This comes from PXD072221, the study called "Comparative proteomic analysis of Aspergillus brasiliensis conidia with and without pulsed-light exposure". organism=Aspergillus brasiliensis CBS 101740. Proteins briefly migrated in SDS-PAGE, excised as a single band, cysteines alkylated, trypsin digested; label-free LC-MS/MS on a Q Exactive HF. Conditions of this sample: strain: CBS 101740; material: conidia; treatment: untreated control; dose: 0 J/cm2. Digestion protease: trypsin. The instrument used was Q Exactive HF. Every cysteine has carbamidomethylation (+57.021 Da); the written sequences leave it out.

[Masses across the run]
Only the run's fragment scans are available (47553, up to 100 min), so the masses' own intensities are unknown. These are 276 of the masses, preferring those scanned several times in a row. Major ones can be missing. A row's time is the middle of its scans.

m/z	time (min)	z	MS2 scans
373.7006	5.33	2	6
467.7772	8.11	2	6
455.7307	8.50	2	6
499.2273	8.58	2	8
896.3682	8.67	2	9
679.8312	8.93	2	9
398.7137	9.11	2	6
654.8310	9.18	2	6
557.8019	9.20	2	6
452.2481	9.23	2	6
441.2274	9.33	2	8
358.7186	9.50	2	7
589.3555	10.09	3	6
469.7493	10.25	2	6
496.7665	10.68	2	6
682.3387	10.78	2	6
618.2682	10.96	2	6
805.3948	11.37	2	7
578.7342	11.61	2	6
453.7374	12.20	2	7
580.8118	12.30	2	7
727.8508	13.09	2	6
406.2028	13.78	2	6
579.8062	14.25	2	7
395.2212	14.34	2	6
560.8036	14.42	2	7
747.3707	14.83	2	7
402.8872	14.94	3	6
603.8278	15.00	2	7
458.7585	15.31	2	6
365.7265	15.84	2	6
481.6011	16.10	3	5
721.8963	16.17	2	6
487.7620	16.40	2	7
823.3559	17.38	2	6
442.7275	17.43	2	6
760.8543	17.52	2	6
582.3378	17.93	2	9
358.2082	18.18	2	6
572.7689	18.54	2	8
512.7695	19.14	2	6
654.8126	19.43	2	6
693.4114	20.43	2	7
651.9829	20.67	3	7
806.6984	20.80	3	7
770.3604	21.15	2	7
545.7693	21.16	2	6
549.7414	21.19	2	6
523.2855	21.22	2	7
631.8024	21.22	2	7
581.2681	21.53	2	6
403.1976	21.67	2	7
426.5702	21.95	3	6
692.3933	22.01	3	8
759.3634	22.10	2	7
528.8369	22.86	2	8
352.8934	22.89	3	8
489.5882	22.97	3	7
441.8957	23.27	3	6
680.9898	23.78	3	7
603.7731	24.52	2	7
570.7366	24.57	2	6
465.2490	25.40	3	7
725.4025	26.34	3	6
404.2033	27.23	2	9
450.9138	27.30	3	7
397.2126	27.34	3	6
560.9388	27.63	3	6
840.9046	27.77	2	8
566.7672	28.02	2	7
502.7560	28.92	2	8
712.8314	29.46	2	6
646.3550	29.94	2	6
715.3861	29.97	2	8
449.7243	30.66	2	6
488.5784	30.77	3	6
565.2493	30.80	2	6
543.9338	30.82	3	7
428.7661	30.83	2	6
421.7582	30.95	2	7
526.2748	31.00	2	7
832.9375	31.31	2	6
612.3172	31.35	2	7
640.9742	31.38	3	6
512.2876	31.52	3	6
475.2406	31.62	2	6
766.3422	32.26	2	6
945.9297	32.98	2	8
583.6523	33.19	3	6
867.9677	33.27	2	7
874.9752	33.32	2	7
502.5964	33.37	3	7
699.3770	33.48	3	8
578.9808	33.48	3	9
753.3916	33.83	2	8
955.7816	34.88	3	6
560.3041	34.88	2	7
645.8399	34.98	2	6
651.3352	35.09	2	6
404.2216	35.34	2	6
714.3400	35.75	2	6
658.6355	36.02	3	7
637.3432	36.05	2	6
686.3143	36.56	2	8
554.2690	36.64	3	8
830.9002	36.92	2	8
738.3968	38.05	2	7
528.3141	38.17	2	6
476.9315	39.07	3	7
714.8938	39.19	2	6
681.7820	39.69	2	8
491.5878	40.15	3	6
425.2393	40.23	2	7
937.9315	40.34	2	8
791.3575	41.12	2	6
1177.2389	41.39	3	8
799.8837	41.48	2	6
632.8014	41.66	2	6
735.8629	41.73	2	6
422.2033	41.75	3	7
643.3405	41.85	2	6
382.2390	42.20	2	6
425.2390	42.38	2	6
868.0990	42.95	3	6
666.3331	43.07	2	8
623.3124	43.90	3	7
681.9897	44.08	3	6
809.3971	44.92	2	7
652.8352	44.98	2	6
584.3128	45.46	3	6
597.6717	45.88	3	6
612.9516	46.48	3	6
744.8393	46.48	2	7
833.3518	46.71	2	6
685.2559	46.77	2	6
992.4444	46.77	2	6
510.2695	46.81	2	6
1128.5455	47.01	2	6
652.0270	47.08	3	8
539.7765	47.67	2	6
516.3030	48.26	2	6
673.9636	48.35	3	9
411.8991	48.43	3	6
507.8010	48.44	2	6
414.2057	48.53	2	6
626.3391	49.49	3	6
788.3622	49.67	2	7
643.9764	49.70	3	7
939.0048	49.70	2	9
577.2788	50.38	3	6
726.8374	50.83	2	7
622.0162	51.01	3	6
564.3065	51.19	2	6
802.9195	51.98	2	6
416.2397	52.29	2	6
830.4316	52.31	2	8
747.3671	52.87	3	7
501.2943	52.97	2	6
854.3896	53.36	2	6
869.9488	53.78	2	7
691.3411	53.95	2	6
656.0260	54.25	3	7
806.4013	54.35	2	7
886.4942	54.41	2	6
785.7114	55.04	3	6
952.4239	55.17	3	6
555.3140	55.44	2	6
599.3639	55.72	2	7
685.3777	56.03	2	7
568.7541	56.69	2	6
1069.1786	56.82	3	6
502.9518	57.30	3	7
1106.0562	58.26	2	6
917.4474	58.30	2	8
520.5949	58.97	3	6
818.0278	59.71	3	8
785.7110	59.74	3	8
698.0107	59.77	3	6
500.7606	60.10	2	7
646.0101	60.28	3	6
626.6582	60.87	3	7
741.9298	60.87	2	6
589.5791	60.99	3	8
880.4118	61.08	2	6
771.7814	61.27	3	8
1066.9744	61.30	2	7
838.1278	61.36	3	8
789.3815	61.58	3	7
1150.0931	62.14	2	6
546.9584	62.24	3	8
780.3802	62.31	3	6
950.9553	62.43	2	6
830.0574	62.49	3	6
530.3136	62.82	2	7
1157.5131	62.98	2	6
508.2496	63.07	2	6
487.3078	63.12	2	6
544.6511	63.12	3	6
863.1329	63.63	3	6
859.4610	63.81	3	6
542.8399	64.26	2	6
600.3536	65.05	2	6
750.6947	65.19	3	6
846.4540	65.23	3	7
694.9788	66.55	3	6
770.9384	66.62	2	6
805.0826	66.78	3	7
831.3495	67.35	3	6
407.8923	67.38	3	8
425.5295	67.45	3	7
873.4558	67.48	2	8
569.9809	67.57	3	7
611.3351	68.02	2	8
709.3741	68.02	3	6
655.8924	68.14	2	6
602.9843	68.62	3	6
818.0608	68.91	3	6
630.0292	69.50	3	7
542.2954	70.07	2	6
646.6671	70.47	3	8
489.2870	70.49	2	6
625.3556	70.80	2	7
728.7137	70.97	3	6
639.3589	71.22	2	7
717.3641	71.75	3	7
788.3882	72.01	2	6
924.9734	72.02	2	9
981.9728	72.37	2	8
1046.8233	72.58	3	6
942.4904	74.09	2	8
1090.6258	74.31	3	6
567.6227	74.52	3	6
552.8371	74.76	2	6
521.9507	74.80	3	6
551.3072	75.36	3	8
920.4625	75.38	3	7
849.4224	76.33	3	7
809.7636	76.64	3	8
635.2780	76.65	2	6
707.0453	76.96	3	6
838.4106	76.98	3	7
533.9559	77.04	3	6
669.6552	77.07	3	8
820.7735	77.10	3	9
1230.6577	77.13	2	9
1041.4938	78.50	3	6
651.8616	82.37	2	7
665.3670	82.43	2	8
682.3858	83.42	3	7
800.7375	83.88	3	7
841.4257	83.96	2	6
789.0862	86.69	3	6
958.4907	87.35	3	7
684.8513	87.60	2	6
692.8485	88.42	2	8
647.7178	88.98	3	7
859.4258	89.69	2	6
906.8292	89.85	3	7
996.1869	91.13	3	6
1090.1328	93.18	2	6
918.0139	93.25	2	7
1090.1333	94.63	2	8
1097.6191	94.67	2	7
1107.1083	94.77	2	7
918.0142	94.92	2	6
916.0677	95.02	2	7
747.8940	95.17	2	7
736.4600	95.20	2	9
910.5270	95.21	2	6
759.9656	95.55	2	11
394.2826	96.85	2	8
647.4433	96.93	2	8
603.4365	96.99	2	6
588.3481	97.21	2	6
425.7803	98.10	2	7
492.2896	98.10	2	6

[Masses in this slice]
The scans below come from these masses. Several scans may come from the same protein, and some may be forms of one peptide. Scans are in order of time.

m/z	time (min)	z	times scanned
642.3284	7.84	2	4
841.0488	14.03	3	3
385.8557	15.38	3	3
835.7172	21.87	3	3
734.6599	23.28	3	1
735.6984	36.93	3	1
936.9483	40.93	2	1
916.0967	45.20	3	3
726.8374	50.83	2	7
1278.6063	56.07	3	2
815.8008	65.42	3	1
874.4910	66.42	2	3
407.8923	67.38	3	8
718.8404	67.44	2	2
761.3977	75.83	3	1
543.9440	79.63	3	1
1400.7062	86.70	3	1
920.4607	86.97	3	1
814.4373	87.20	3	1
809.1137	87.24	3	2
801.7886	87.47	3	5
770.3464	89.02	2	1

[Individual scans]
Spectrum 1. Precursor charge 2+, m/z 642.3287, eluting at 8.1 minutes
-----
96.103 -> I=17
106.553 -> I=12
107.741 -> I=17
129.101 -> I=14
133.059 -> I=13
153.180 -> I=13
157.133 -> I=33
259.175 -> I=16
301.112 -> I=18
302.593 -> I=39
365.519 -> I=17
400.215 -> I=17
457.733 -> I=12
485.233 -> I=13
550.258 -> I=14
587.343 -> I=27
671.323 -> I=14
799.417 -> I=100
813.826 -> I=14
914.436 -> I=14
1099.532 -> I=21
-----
Match: LAGQDPDFHRK
Confidence: 45%
Runners-up: IAGQDPDFHRK 45%
From: Catalase (ASPBRDRAFT_130627, A0A1L9UD77)
Fragment ions for the first candidate:
m/z 799.42: y6
m/z 157.13: a2
m/z 587.34: y4
m/z 1099.53: y9
m/z 301.11: internal-GQD
m/z 400.22: y6++
m/z 914.44: y7
m/z 550.26: y9++
m/z 129.10: y1-H2O
m/z 485.23: b5
m/z 457.73: y7++

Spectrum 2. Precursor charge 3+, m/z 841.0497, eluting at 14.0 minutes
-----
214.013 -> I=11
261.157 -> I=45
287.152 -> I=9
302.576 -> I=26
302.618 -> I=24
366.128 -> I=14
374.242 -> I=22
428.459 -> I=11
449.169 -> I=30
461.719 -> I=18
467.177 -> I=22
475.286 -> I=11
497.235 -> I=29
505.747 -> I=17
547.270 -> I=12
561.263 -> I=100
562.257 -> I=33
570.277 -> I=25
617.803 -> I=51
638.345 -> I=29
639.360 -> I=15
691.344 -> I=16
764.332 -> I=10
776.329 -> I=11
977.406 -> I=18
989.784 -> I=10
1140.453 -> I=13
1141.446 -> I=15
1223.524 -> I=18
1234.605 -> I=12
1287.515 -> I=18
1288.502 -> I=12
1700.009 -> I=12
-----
Match: FREHHSQAQLFYNSM[+15.9949]SEHEK
Confidence: 90%
From: Catalase (ASPBRDRAFT_130627, A0A1L9UD77)
Fragment ions:
m/z 561.26: b9++
m/z 617.80: b10++
m/z 261.16: internal-LF
m/z 497.24: b8++
m/z 570.28: b4
m/z 977.41: y8
m/z 1287.52: y10
m/z 461.72: b7++
m/z 1223.52: y10-CH4SO
m/z 691.34: b11++
m/z 1141.45: y9 M+1
m/z 1140.45: y9
m/z 1234.61: b10
m/z 776.33: y6
m/z 287.15: b2-NH3

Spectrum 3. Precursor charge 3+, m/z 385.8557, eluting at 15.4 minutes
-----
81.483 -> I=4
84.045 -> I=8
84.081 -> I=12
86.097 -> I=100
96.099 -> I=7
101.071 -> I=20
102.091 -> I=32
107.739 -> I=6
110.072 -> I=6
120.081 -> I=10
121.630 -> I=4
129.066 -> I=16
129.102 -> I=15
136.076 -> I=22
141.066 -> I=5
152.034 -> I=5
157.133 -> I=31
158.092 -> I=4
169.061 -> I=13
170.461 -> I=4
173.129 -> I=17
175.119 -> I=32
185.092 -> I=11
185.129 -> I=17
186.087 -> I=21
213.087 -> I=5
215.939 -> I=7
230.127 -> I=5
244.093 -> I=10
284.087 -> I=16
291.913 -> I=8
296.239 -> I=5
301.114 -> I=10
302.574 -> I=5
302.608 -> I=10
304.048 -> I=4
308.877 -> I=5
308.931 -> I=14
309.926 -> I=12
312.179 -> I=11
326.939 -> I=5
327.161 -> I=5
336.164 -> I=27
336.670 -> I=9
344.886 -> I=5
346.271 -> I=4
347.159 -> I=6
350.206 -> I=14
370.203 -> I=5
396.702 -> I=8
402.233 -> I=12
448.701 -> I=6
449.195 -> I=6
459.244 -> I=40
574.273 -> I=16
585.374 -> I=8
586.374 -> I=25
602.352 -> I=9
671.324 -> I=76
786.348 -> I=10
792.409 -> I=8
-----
Match: LAGQDPDFHR
Confidence: 50%
Runners-up: IAGQDPDFHR 50%
From: Catalase (ASPBRDRAFT_130627, A0A1L9UD77)
Fragment ions for the first candidate:
m/z 86.10: imm(L/I)
m/z 671.32: y5
m/z 459.24: y3
m/z 175.12: y1
m/z 157.13: a2
m/z 336.16: y5++
m/z 186.09: internal-GQ
m/z 101.07: imm(Q)
m/z 185.13: b2
m/z 129.07: internal-AG
m/z 574.27: y4
m/z 185.09: internal-DP-CO
m/z 312.18: y2
m/z 120.08: imm(F)
m/z 786.35: y6
m/z 301.11: internal-GQD
m/z 244.09: internal-QD
m/z 84.05: imm(Q-NH3)
m/z 110.07: imm(H)
m/z 448.70: y7-H2O++
m/z 449.20: y7-NH3++
m/z 370.20: b4
m/z 213.09: internal-DP
m/z 327.16: y5-H2O++
m/z 230.13: y3++
m/z 158.09: y1-NH3

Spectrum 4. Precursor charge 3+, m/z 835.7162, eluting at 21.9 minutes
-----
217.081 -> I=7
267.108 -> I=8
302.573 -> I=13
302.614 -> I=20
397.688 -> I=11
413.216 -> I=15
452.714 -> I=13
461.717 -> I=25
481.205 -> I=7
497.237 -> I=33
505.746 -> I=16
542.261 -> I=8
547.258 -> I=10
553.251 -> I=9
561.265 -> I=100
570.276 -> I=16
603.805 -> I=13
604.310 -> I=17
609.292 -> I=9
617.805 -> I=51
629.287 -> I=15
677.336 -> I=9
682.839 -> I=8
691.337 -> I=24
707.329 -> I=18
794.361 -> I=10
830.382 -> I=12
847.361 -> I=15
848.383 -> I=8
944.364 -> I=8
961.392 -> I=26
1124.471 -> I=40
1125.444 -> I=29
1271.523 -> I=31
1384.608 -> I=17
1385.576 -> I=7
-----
Compared with scan 2, the neutral mass is about 16.00 Da lighter. The peaks in common include scan 2's b4, b7++, b8++, b9++, b10++ and b11++. Moved by the same mass: that scan's y8 to 961.39, y9 to 1124.47, y10 to 1271.52.
Match: FREHHSQAQLFYNSMSEHEK
Confidence: 99%
From: Catalase (ASPBRDRAFT_130627, A0A1L9UD77)
Fragment ions:
m/z 561.27: b9++
m/z 617.81: b10++
m/z 1124.47: y9
m/z 497.24: b8++
m/z 1271.52: y10
m/z 961.39: y8
m/z 461.72: b7++
m/z 691.34: b11++
m/z 707.33: b5
m/z 1384.61: y11
m/z 570.28: b4
m/z 629.29: y5
m/z 413.22: y3
m/z 847.36: y7
m/z 452.71: b7-H2O++
m/z 397.69: b6++
m/z 794.36: b6
m/z 609.29: b10-NH3++
m/z 553.25: b4-NH3
m/z 542.26: y4
m/z 682.84: b11-NH3++
m/z 267.11: internal-EH
m/z 944.36: y8-NH3
m/z 481.21: y8++
m/z 217.08: internal-SE

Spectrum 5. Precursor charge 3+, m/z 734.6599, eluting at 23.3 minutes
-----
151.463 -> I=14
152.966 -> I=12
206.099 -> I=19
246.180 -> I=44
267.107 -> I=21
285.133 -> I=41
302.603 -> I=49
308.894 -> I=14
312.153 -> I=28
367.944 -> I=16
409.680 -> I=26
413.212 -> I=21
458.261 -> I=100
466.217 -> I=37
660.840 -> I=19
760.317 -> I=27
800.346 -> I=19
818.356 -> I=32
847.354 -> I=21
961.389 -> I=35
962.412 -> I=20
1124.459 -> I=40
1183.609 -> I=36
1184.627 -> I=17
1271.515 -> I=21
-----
Compared with scan 4, this peptide measures about 303.17 Da lighter. Shared peaks include scan 4's y3, y7, y8, y9 and y10. Moved by the same mass, divided by the ion's charge: that scan's b4 to 267.11 (b2 here), b9++ to 409.68 (b7++ here), b10++ to 466.22 (b8++ here).
Match: EHHSQAQLFYNSMSEHEK
Confidence: 90%
From: Catalase (ASPBRDRAFT_130627, A0A1L9UD77)
Fragment ions:
m/z 1124.46: y9
m/z 466.22: b8++
m/z 961.39: y8
m/z 818.36: b7
m/z 760.32: y6
m/z 409.68: b7++
m/z 847.35: y7
m/z 267.11: b2
m/z 413.21: y3
m/z 1271.52: y10
m/z 800.35: b7-H2O

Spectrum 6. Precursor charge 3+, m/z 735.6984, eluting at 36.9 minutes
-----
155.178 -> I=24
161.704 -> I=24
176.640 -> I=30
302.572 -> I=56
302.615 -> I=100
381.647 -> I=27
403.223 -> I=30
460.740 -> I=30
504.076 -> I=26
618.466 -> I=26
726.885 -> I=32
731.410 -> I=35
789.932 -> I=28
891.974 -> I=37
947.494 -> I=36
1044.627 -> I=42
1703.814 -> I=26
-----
Match: M[+15.9949]M[+15.9949]QGFGVNTYSLINKEGKR
Confidence: 60%
From: Catalase (ASPBRDRAFT_130627, A0A1L9UD77), if the peptide is right
Fragment ions:
m/z 1044.63: y9
m/z 891.97: y16++
m/z 947.49: y17-NH3++
m/z 731.41: y6
m/z 789.93: y14++

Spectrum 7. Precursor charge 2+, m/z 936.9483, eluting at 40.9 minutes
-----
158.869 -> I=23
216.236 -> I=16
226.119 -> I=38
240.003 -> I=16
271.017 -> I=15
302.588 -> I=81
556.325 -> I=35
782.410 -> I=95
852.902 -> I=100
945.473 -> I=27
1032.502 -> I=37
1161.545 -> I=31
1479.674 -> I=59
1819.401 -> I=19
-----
Match: PAPQGGGFESYPEPVQGR
Confidence: 90%
From: Catalase (ASPBRDRAFT_130627, A0A1L9UD77)
Fragment ions:
m/z 852.90: y16++
m/z 782.41: y7
m/z 1479.67: y14
m/z 226.12: internal-PQ
m/z 1032.50: y9
m/z 1161.55: y10
m/z 945.47: y8

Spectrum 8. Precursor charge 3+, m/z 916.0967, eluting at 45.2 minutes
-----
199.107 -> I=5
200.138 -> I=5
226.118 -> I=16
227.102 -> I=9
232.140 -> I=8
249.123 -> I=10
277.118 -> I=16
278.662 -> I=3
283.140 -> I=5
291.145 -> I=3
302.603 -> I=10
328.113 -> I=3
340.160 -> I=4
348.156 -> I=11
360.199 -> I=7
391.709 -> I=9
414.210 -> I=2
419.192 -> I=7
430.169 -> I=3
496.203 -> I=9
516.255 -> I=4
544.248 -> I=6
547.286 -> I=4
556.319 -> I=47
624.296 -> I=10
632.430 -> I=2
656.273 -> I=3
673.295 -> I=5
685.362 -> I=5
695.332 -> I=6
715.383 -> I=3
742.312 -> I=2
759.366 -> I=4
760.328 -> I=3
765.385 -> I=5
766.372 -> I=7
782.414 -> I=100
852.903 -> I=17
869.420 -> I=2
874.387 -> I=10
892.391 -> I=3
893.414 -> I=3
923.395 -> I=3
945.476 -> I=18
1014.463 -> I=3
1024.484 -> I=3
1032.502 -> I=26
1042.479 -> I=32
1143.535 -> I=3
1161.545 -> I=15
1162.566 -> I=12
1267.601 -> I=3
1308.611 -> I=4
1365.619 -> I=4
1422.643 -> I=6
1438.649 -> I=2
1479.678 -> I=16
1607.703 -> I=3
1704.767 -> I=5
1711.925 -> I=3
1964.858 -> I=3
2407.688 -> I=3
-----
Relative to scan 7, the neutral mass is about 873.39 Da heavier. The peaks in common include scan 7's y7, y8, y9, y10, y14 and y16++.
Match: FEAAKPDDPAPQGGGFESYPEPVQGR
Confidence: 99%
From: Catalase (ASPBRDRAFT_130627, A0A1L9UD77)
Fragment ions:
m/z 782.41: y7
m/z 556.32: y5
m/z 1042.48: b10
m/z 1032.50: y9
m/z 945.48: y8
m/z 852.90: y16++
m/z 1479.68: y14
m/z 226.12: internal-PQ
m/z 277.12: b2
m/z 1161.55: y10
m/z 348.16: b3
m/z 249.12: a2
m/z 874.39: b8
m/z 227.10: internal-PE
m/z 496.20: internal-PDDPA
m/z 391.71: y7++
m/z 232.14: y2
m/z 360.20: y3
m/z 419.19: b4
m/z 1422.64: y13
m/z 544.25: internal-PQGGGF
m/z 685.36: y6
m/z 1704.77: y16
m/z 199.11: internal-PE-CO
m/z 283.14: internal-PQG
m/z 765.39: y7-NH3
m/z 200.14: internal-AK
m/z 1365.62: y12
m/z 1308.61: y11
m/z 547.29: b5
m/z 340.16: internal-PQGG
m/z 759.37: b7
m/z 892.39: b18-H2O++
m/z 328.11: internal-PDD
m/z 1267.60: b12
m/z 1024.48: b10-H2O
m/z 278.66: y5++
m/z 1143.54: y10-H2O
m/z 1964.86: b19
m/z 1438.65: b15

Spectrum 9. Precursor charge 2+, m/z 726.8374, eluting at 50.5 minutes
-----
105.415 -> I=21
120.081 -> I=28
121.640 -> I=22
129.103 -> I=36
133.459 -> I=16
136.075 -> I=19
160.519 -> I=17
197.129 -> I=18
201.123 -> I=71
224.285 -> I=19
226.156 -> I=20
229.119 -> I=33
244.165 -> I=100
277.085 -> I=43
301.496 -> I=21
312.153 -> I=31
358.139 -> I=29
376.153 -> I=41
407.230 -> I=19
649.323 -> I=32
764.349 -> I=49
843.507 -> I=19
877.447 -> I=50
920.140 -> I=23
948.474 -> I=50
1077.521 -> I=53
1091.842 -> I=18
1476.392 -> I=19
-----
Match: DLM[+15.9949]EAIDNGAYPK
Confidence: 99%
From: Catalase (ASPBRDRAFT_130627, A0A1L9UD77)
Fragment ions:
m/z 244.17: y2
m/z 201.12: a2
m/z 1077.52: y10
m/z 877.45: y8
m/z 948.47: y9
m/z 764.35: y7
m/z 277.09: internal-M[+15.9949]E
m/z 376.15: b3
m/z 129.10: y1-H2O
m/z 229.12: b2
m/z 649.32: y6
m/z 312.15: b3-CH4SO
m/z 358.14: b3-H2O
m/z 226.16: y2-H2O
m/z 136.08: imm(Y)
m/z 407.23: y3

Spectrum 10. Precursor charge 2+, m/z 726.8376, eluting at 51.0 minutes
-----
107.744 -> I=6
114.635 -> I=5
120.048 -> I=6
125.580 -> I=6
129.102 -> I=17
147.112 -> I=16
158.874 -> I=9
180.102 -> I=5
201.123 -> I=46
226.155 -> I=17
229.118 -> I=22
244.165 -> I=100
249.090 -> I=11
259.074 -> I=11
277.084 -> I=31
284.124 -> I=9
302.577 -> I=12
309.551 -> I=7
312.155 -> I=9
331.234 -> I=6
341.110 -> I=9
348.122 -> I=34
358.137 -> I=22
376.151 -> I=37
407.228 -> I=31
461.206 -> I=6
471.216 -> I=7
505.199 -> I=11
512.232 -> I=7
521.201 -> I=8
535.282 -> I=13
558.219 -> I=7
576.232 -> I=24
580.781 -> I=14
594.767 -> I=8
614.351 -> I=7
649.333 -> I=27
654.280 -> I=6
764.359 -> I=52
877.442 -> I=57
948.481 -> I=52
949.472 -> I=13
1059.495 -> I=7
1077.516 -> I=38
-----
Same precursor as scan 9. Recurring here: that scan's b3, y2, y3, y6, y7, y8, y9 and y10.
Match: DLM[+15.9949]EAIDNGAYPK
Confidence: 99%
From: Catalase (ASPBRDRAFT_130627, A0A1L9UD77)
Fragment ions:
m/z 244.17: y2
m/z 877.44: y8
m/z 764.36: y7
m/z 948.48: y9
m/z 201.12: a2
m/z 1077.52: y10
m/z 376.15: b3
m/z 348.12: internal-M[+15.9949]EA
m/z 277.08: internal-M[+15.9949]E
m/z 407.23: y3
m/z 649.33: y6
m/z 576.23: b5
m/z 229.12: b2
m/z 358.14: b3-H2O
m/z 129.10: y1-H2O
m/z 226.16: y2-H2O
m/z 147.11: y1
m/z 535.28: y5
m/z 259.07: internal-M[+15.9949]E-H2O
m/z 505.20: b4
m/z 249.09: internal-M[+15.9949]E-CO
m/z 312.16: b3-CH4SO
m/z 558.22: b5-H2O
m/z 512.23: b5-CH4SO
m/z 1059.50: y10-H2O
m/z 461.21: internal-LM[+15.9949]EA

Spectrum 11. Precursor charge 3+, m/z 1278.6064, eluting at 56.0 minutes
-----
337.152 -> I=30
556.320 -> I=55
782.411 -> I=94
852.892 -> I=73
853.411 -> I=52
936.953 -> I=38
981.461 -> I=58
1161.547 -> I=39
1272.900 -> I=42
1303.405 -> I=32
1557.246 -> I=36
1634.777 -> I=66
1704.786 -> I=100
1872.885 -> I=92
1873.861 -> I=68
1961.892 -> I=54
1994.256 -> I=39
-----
Relative to scan 8, the neutral mass is about 1087.53 Da heavier. Shared peaks include scan 8's y5, y7, y10, y16 and y16++. Moved by the same mass: scan 8's b8 to 1961.89 (b17 here).
Match: GTVNYWPNRFEAAKPDDPAPQGGGFESYPEPVQGR
Confidence: 60%
From: Catalase (ASPBRDRAFT_130627, A0A1L9UD77), if the peptide is right
Fragment ions:
m/z 1704.79: y16
m/z 782.41: y7
m/z 1872.89: y18
m/z 852.89: y16++
m/z 1634.78: b14
m/z 981.46: b17++
m/z 556.32: y5
m/z 1961.89: b17
m/z 1272.90: precursor-NH3+++
m/z 1161.55: y10
m/z 936.95: y18++
m/z 1557.25: y29++

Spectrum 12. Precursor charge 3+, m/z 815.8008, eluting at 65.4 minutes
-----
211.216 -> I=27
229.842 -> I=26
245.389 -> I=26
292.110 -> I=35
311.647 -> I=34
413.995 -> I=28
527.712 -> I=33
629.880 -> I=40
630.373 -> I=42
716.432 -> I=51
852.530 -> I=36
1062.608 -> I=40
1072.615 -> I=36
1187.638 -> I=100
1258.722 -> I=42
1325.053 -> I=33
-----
Match: RIAIIIGDGYDPVAFKGIQTAVK
Confidence: 60%
From: Catalase (ASPBRDRAFT_130627, A0A1L9UD77), if the peptide is right
Fragment ions:
m/z 1187.64: b11
m/z 716.43: y7
m/z 629.88: y12++
m/z 1072.62: b10
m/z 852.53: b8

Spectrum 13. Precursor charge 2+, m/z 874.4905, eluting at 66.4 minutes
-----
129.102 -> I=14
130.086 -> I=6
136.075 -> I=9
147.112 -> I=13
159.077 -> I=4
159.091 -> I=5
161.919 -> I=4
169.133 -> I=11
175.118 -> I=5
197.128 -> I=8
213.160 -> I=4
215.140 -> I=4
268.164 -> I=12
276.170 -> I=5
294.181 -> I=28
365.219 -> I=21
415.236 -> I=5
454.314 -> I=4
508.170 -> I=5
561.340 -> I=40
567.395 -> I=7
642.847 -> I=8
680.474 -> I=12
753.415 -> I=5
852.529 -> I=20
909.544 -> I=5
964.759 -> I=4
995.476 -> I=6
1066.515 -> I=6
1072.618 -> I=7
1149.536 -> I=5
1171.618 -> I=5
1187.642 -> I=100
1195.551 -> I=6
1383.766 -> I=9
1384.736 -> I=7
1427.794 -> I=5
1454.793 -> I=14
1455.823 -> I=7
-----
Match: RIAIIIGDGYDPVAFK
Confidence: 99%
From: Catalase (ASPBRDRAFT_130627, A0A1L9UD77)
Fragment ions:
m/z 1187.64: b11
m/z 561.34: y5
m/z 294.18: y2
m/z 365.22: y3
m/z 852.53: b8
m/z 129.10: y1-H2O
m/z 1454.79: b14
m/z 147.11: y1
m/z 268.16: internal-PVA
m/z 680.47: b6
m/z 169.13: internal-PV-CO
m/z 136.08: imm(Y)
m/z 1383.77: b13
m/z 642.85: b12++
m/z 197.13: internal-PV
m/z 567.40: b5
m/z 1072.62: b10
m/z 130.09: y1-NH3
m/z 415.24: internal-PVAF
m/z 909.54: b9
m/z 276.17: y2-H2O
m/z 454.31: b4

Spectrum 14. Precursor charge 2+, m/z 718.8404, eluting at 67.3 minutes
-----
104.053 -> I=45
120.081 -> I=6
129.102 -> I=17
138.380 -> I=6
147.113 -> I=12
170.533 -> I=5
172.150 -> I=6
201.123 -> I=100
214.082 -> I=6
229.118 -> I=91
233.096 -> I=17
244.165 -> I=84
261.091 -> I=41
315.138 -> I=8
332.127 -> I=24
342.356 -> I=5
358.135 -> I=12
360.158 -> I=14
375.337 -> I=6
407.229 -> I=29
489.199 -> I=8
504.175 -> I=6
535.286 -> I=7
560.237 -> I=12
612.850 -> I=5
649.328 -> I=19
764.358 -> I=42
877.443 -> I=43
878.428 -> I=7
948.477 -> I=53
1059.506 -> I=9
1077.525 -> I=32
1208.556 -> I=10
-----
Against scan 9, this peptide measures about 15.99 Da lighter. Shared peaks include scan 9's b2, y2, y3, y6, y7, y8, y9 and y10. Moved by the same mass: that scan's b3 to 360.16.
Match: DLMEAIDNGAYPK
Confidence: 99%
From: Catalase (ASPBRDRAFT_130627, A0A1L9UD77)
Fragment ions:
m/z 201.12: a2
m/z 229.12: b2
m/z 244.17: y2
m/z 948.48: y9
m/z 104.05: imm(M)
m/z 877.44: y8
m/z 764.36: y7
m/z 261.09: internal-ME
m/z 1077.53: y10
m/z 407.23: y3
m/z 332.13: internal-MEA
m/z 649.33: y6
m/z 129.10: y1-H2O
m/z 233.10: internal-ME-CO
m/z 360.16: b3
m/z 358.14: internal-DNGA
m/z 560.24: b5
m/z 147.11: y1
m/z 1208.56: y11
m/z 1059.51: y10-H2O
m/z 489.20: b4
m/z 535.29: y5

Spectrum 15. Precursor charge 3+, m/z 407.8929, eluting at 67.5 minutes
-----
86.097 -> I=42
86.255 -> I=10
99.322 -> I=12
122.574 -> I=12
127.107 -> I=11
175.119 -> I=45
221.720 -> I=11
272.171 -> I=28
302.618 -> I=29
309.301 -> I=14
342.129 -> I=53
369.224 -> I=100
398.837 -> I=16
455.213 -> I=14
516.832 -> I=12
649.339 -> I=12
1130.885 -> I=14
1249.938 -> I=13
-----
Match: IWPEDLVPPR
Confidence: 90%
From: Catalase (ASPBRDRAFT_130627, A0A1L9UD77)
Fragment ions:
m/z 369.22: y3
m/z 342.13: internal-PED
m/z 175.12: y1
m/z 86.10: imm(L/I)
m/z 272.17: y2
m/z 455.21: internal-PEDL

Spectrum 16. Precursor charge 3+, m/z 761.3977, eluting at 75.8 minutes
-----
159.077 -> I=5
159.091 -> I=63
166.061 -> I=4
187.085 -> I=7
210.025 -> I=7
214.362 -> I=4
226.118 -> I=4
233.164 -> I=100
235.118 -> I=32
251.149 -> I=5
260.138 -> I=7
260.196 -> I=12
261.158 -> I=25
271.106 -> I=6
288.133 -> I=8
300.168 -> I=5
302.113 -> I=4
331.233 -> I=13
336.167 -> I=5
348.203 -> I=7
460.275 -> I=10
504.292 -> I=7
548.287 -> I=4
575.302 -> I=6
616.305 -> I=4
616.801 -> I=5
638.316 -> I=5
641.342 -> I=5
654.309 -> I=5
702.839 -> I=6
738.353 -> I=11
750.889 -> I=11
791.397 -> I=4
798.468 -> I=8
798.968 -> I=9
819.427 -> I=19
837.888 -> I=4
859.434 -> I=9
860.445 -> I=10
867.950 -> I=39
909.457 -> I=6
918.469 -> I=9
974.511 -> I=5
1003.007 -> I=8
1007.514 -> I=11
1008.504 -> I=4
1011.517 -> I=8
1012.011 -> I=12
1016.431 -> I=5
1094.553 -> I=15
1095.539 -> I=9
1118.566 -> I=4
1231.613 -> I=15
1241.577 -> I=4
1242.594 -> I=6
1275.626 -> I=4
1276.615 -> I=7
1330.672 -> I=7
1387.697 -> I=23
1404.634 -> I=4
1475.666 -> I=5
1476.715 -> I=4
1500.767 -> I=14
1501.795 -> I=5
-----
Match: FIWTPHLGVHSFVWDEALK
Confidence: 99%
From: Catalase (ASPBRDRAFT_130627, A0A1L9UD77)
Fragment ions:
m/z 233.16: a2
m/z 159.09: imm(W)
m/z 867.95: y15++
m/z 235.12: internal-PH
m/z 261.16: b2
m/z 1387.70: y12
m/z 819.43: y14++
m/z 1231.61: y10
m/z 1094.55: y9
m/z 1500.77: y13
m/z 331.23: y3
m/z 260.20: y2
m/z 1012.01: b17++
m/z 750.89: y13++
m/z 1007.51: y8
m/z 860.45: y7
m/z 460.28: y4
m/z 859.43: y15-NH3++
m/z 918.47: y16++
m/z 1011.52: y17++
m/z 288.13: internal-WT
m/z 1003.01: b17-H2O++
m/z 260.14: internal-WT-CO
m/z 348.20: internal-PHL
m/z 504.29: internal-PHLGV
m/z 1330.67: y11
m/z 575.30: y5
m/z 909.46: y16-H2O++
m/z 251.15: internal-HL
m/z 300.17: internal-IW
m/z 336.17: internal-TPH
m/z 616.80: y10++ M+1
m/z 616.31: y10++
m/z 548.29: b4
m/z 302.11: internal-WD

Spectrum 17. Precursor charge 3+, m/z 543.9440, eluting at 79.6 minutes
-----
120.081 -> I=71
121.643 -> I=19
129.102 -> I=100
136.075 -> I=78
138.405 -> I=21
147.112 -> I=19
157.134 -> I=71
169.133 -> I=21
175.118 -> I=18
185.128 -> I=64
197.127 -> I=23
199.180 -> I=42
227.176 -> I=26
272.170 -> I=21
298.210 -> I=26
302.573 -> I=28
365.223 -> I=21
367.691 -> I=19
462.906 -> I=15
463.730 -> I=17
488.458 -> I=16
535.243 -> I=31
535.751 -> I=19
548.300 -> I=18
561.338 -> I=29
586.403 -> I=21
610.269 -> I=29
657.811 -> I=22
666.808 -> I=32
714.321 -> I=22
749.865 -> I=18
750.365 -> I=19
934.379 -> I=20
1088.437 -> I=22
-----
Against scan 13, this peptide measures about 118.16 Da lighter. Shared peaks include scan 13's y1, y3 and y5.
Match: IAIIIGDGYDPVAFK, carrying a calcium ion in place of two protons (+37.947 Da) at an undetermined site
Confidence: 90%
From: Catalase (ASPBRDRAFT_130627, A0A1L9UD77)
Fragment ions:
m/z 129.10: y1-H2O
m/z 136.08: imm(Y)
m/z 157.13: a2
m/z 120.08: imm(F)
m/z 185.13: b2
m/z 199.18: internal-II-CO
m/z 666.81: y12++
m/z 561.34: y5
m/z 610.27: y11++
m/z 298.21: b3
m/z 227.18: internal-II
m/z 197.13: internal-PV
m/z 657.81: y12-H2O++
m/z 714.32: y6
m/z 1088.44: y10-H2O
m/z 169.13: internal-PV-CO
m/z 365.22: y3
m/z 750.37: y14-NH3++
m/z 147.11: y1
m/z 749.87: y14-H2O++

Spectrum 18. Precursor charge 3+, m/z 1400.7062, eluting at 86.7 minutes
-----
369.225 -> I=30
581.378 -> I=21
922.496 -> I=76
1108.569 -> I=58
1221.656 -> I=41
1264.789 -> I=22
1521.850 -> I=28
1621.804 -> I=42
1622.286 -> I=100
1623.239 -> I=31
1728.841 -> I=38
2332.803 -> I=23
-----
Match: WDLSIQTIPEEKQDDFEFDILDATKIWPEDLVPPR via the M+1 peak
Confidence: 60%
From: Catalase (ASPBRDRAFT_130627, A0A1L9UD77), if the peptide is right
Fragment ions:
m/z 922.50: y8
m/z 1108.57: y9
m/z 1621.80: y27++
m/z 1221.66: y10
m/z 1728.84: y29++
m/z 369.23: y3
m/z 1521.85: y13
m/z 581.38: y5

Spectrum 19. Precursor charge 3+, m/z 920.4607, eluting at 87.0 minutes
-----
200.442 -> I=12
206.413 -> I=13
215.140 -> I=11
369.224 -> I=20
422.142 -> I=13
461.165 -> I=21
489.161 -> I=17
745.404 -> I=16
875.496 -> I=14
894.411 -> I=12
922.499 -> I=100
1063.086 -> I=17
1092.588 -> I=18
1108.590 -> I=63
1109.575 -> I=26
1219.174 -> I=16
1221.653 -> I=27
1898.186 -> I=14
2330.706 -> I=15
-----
Match: QDDFEFDILDATKIWPEDLVPPR
Confidence: 90%
From: Catalase (ASPBRDRAFT_130627, A0A1L9UD77)
Fragment ions:
m/z 922.50: y8
m/z 1108.59: y9
m/z 1221.65: y10
m/z 369.22: y3
m/z 489.16: b4-NH3
m/z 1063.09: y18++
m/z 875.50: y15++

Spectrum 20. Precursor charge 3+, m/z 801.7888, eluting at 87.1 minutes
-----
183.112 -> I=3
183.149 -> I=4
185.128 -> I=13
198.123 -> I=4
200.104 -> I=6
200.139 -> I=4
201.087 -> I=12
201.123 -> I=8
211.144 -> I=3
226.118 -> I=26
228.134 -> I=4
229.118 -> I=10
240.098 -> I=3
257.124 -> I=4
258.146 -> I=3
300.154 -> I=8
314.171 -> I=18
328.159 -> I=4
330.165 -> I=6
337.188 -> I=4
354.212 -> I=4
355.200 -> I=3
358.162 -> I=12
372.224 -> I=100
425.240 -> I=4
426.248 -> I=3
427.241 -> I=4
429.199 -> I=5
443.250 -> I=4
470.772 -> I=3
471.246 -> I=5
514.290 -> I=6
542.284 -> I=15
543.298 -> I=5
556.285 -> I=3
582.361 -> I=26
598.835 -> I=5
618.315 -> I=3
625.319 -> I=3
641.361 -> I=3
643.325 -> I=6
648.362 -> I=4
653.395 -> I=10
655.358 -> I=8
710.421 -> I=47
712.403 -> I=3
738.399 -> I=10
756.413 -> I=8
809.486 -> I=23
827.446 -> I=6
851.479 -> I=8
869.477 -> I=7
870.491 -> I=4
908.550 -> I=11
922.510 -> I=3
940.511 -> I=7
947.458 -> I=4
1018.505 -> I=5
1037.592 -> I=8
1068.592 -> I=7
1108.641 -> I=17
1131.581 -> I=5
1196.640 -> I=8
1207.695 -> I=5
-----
Match: LAEIDLTLAQQVAEVVGAPIPQK
Confidence: 99%
From: Catalase (ASPBRDRAFT_130627, A0A1L9UD77)
Fragment ions:
m/z 372.22: y3
m/z 710.42: y7
m/z 226.12: internal-PQ
m/z 582.36: y5
m/z 809.49: y8
m/z 314.17: b3
m/z 1108.64: y11
m/z 542.28: b5
m/z 185.13: b2
m/z 201.09: internal-AE
m/z 358.16: internal-EID
m/z 908.55: y9
m/z 653.40: y6
m/z 738.40: b7-H2O
m/z 229.12: internal-ID
m/z 655.36: b6
m/z 201.12: internal-ID-CO
m/z 756.41: b7
m/z 300.15: internal-VAE
m/z 851.48: b8-H2O
m/z 1196.64: b11
m/z 1037.59: y10
m/z 1068.59: b10
m/z 330.17: internal-DLT
m/z 200.10: internal-AQ
m/z 514.29: a5
m/z 1207.70: y12
m/z 471.25: internal-EIDL
m/z 429.20: internal-AEID
m/z 257.12: internal-QQ
m/z 183.15: internal-PI-CO
m/z 443.25: internal-IDLT
m/z 354.21: y3-H2O
m/z 200.14: internal-QV-CO
m/z 328.16: internal-AQQ
m/z 228.13: internal-QV
m/z 198.12: internal-PQ-CO
m/z 922.51: b9-H2O
m/z 258.15: y2-NH3
m/z 211.14: internal-PI
m/z 355.20: y3-NH3

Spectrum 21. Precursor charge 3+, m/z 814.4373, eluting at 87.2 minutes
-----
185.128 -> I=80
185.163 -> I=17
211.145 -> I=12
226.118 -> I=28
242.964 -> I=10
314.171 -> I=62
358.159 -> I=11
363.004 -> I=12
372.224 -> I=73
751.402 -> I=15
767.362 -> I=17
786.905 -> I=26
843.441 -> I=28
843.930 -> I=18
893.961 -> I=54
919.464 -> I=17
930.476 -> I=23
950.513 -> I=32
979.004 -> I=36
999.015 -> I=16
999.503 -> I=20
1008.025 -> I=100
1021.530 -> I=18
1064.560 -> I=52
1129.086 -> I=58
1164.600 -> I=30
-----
Match: LAEIDLTLAQQVAEVVGAPIPQK with a calcium ion in place of two protons (+37.947 Da); the site is not settled
Confidence: 40%
From: Catalase (ASPBRDRAFT_130627, A0A1L9UD77), if the peptide is right
Fragment ions:
m/z 1008.03: y19++
m/z 185.13: b2
m/z 372.22: y3
m/z 314.17: b3
m/z 1129.09: y21++
m/z 893.96: y17++
m/z 1064.56: y20++
m/z 950.51: y18++
m/z 1164.60: y22++
m/z 226.12: internal-PQ
m/z 843.44: y16++
m/z 786.91: y15++
m/z 999.50: y19-NH3++
m/z 999.02: y19-H2O++
m/z 211.15: internal-PI
m/z 358.16: internal-EID

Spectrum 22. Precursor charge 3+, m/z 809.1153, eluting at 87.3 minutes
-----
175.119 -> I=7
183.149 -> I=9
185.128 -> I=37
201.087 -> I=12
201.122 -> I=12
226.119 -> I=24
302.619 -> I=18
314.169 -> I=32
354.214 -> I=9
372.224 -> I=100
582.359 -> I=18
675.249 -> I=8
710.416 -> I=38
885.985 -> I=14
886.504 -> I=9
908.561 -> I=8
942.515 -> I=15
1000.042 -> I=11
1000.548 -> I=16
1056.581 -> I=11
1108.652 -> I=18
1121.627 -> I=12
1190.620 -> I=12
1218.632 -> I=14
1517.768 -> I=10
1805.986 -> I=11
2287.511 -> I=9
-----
Match: unknown

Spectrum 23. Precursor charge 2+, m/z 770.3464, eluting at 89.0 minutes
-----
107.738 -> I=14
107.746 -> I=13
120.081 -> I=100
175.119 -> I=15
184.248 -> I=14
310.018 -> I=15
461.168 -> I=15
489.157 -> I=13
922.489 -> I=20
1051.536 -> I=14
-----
Match: [-17.0265]-QDDFEFDILDATK
Confidence: 60%
From: Catalase (ASPBRDRAFT_130627, A0A1L9UD77), if the peptide is right
Fragment ions:
m/z 120.08: imm(F)
m/z 922.49: y8
m/z 461.17: a4
m/z 1051.54: y9
m/z 489.16: b4

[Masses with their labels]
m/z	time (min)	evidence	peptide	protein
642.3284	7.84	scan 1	LAGQDPDFHRK (I or L uncertain)	Catalase (A0A1L9UD77)
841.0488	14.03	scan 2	FREHHSQAQLFYNSM[+15.9949]SEHEK	Catalase (A0A1L9UD77)
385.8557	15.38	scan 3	LAGQDPDFHR (I or L uncertain)	Catalase (A0A1L9UD77)
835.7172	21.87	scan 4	FREHHSQAQLFYNSMSEHEK	Catalase (A0A1L9UD77)
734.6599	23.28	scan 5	EHHSQAQLFYNSMSEHEK	Catalase (A0A1L9UD77)
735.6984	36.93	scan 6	M[+15.9949]M[+15.9949]QGFGVNTYSLINKEGKR (uncertain)	Catalase (A0A1L9UD77), if the peptide is right
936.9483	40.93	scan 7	PAPQGGGFESYPEPVQGR	Catalase (A0A1L9UD77)
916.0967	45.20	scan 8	FEAAKPDDPAPQGGGFESYPEPVQGR	Catalase (A0A1L9UD77)
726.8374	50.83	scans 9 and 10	DLM[+15.9949]EAIDNGAYPK	Catalase (A0A1L9UD77)
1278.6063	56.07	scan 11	GTVNYWPNRFEAAKPDDPAPQGGGFESYPEPVQGR (uncertain)	Catalase (A0A1L9UD77), if the peptide is right
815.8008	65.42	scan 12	RIAIIIGDGYDPVAFKGIQTAVK (uncertain)	Catalase (A0A1L9UD77), if the peptide is right
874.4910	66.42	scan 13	RIAIIIGDGYDPVAFK	Catalase (A0A1L9UD77)
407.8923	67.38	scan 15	IWPEDLVPPR	Catalase (A0A1L9UD77)
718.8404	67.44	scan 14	DLMEAIDNGAYPK	Catalase (A0A1L9UD77)
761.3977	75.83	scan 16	FIWTPHLGVHSFVWDEALK	Catalase (A0A1L9UD77)
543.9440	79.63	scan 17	IAIIIGDGYDPVAFK + a calcium ion in place of two protons (+37.947 Da) (site open)	Catalase (A0A1L9UD77)
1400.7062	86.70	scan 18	WDLSIQTIPEEKQDDFEFDILDATKIWPEDLVPPR via the M+1 peak (uncertain)	Catalase (A0A1L9UD77), if the peptide is right
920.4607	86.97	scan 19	QDDFEFDILDATKIWPEDLVPPR	Catalase (A0A1L9UD77)
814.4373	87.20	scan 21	LAEIDLTLAQQVAEVVGAPIPQK, carrying a calcium ion in place of two protons (+37.947 Da) at an undetermined site (only a guess)	Catalase (A0A1L9UD77), if the peptide is right
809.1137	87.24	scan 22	not assigned	-
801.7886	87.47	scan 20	LAEIDLTLAQQVAEVVGAPIPQK	Catalase (A0A1L9UD77)
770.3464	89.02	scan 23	[-17.0265]-QDDFEFDILDATK (uncertain)	Catalase (A0A1L9UD77), if the peptide is right

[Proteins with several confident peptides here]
- Scans 1, 2, 3, 4, 5, 7, 8, 9, 10, 13, 14, 15, 16, 17, 19 and 20: 13 peptides of Catalase (ASPBRDRAFT_130627, A0A1L9UD77). These scans cover residues 256-298, 311-333, 429-454, 463-482, 510-532 and 561-576 of its 748 residues. Scans 6, 11, 12, 18, 21 and 23 may belong here too.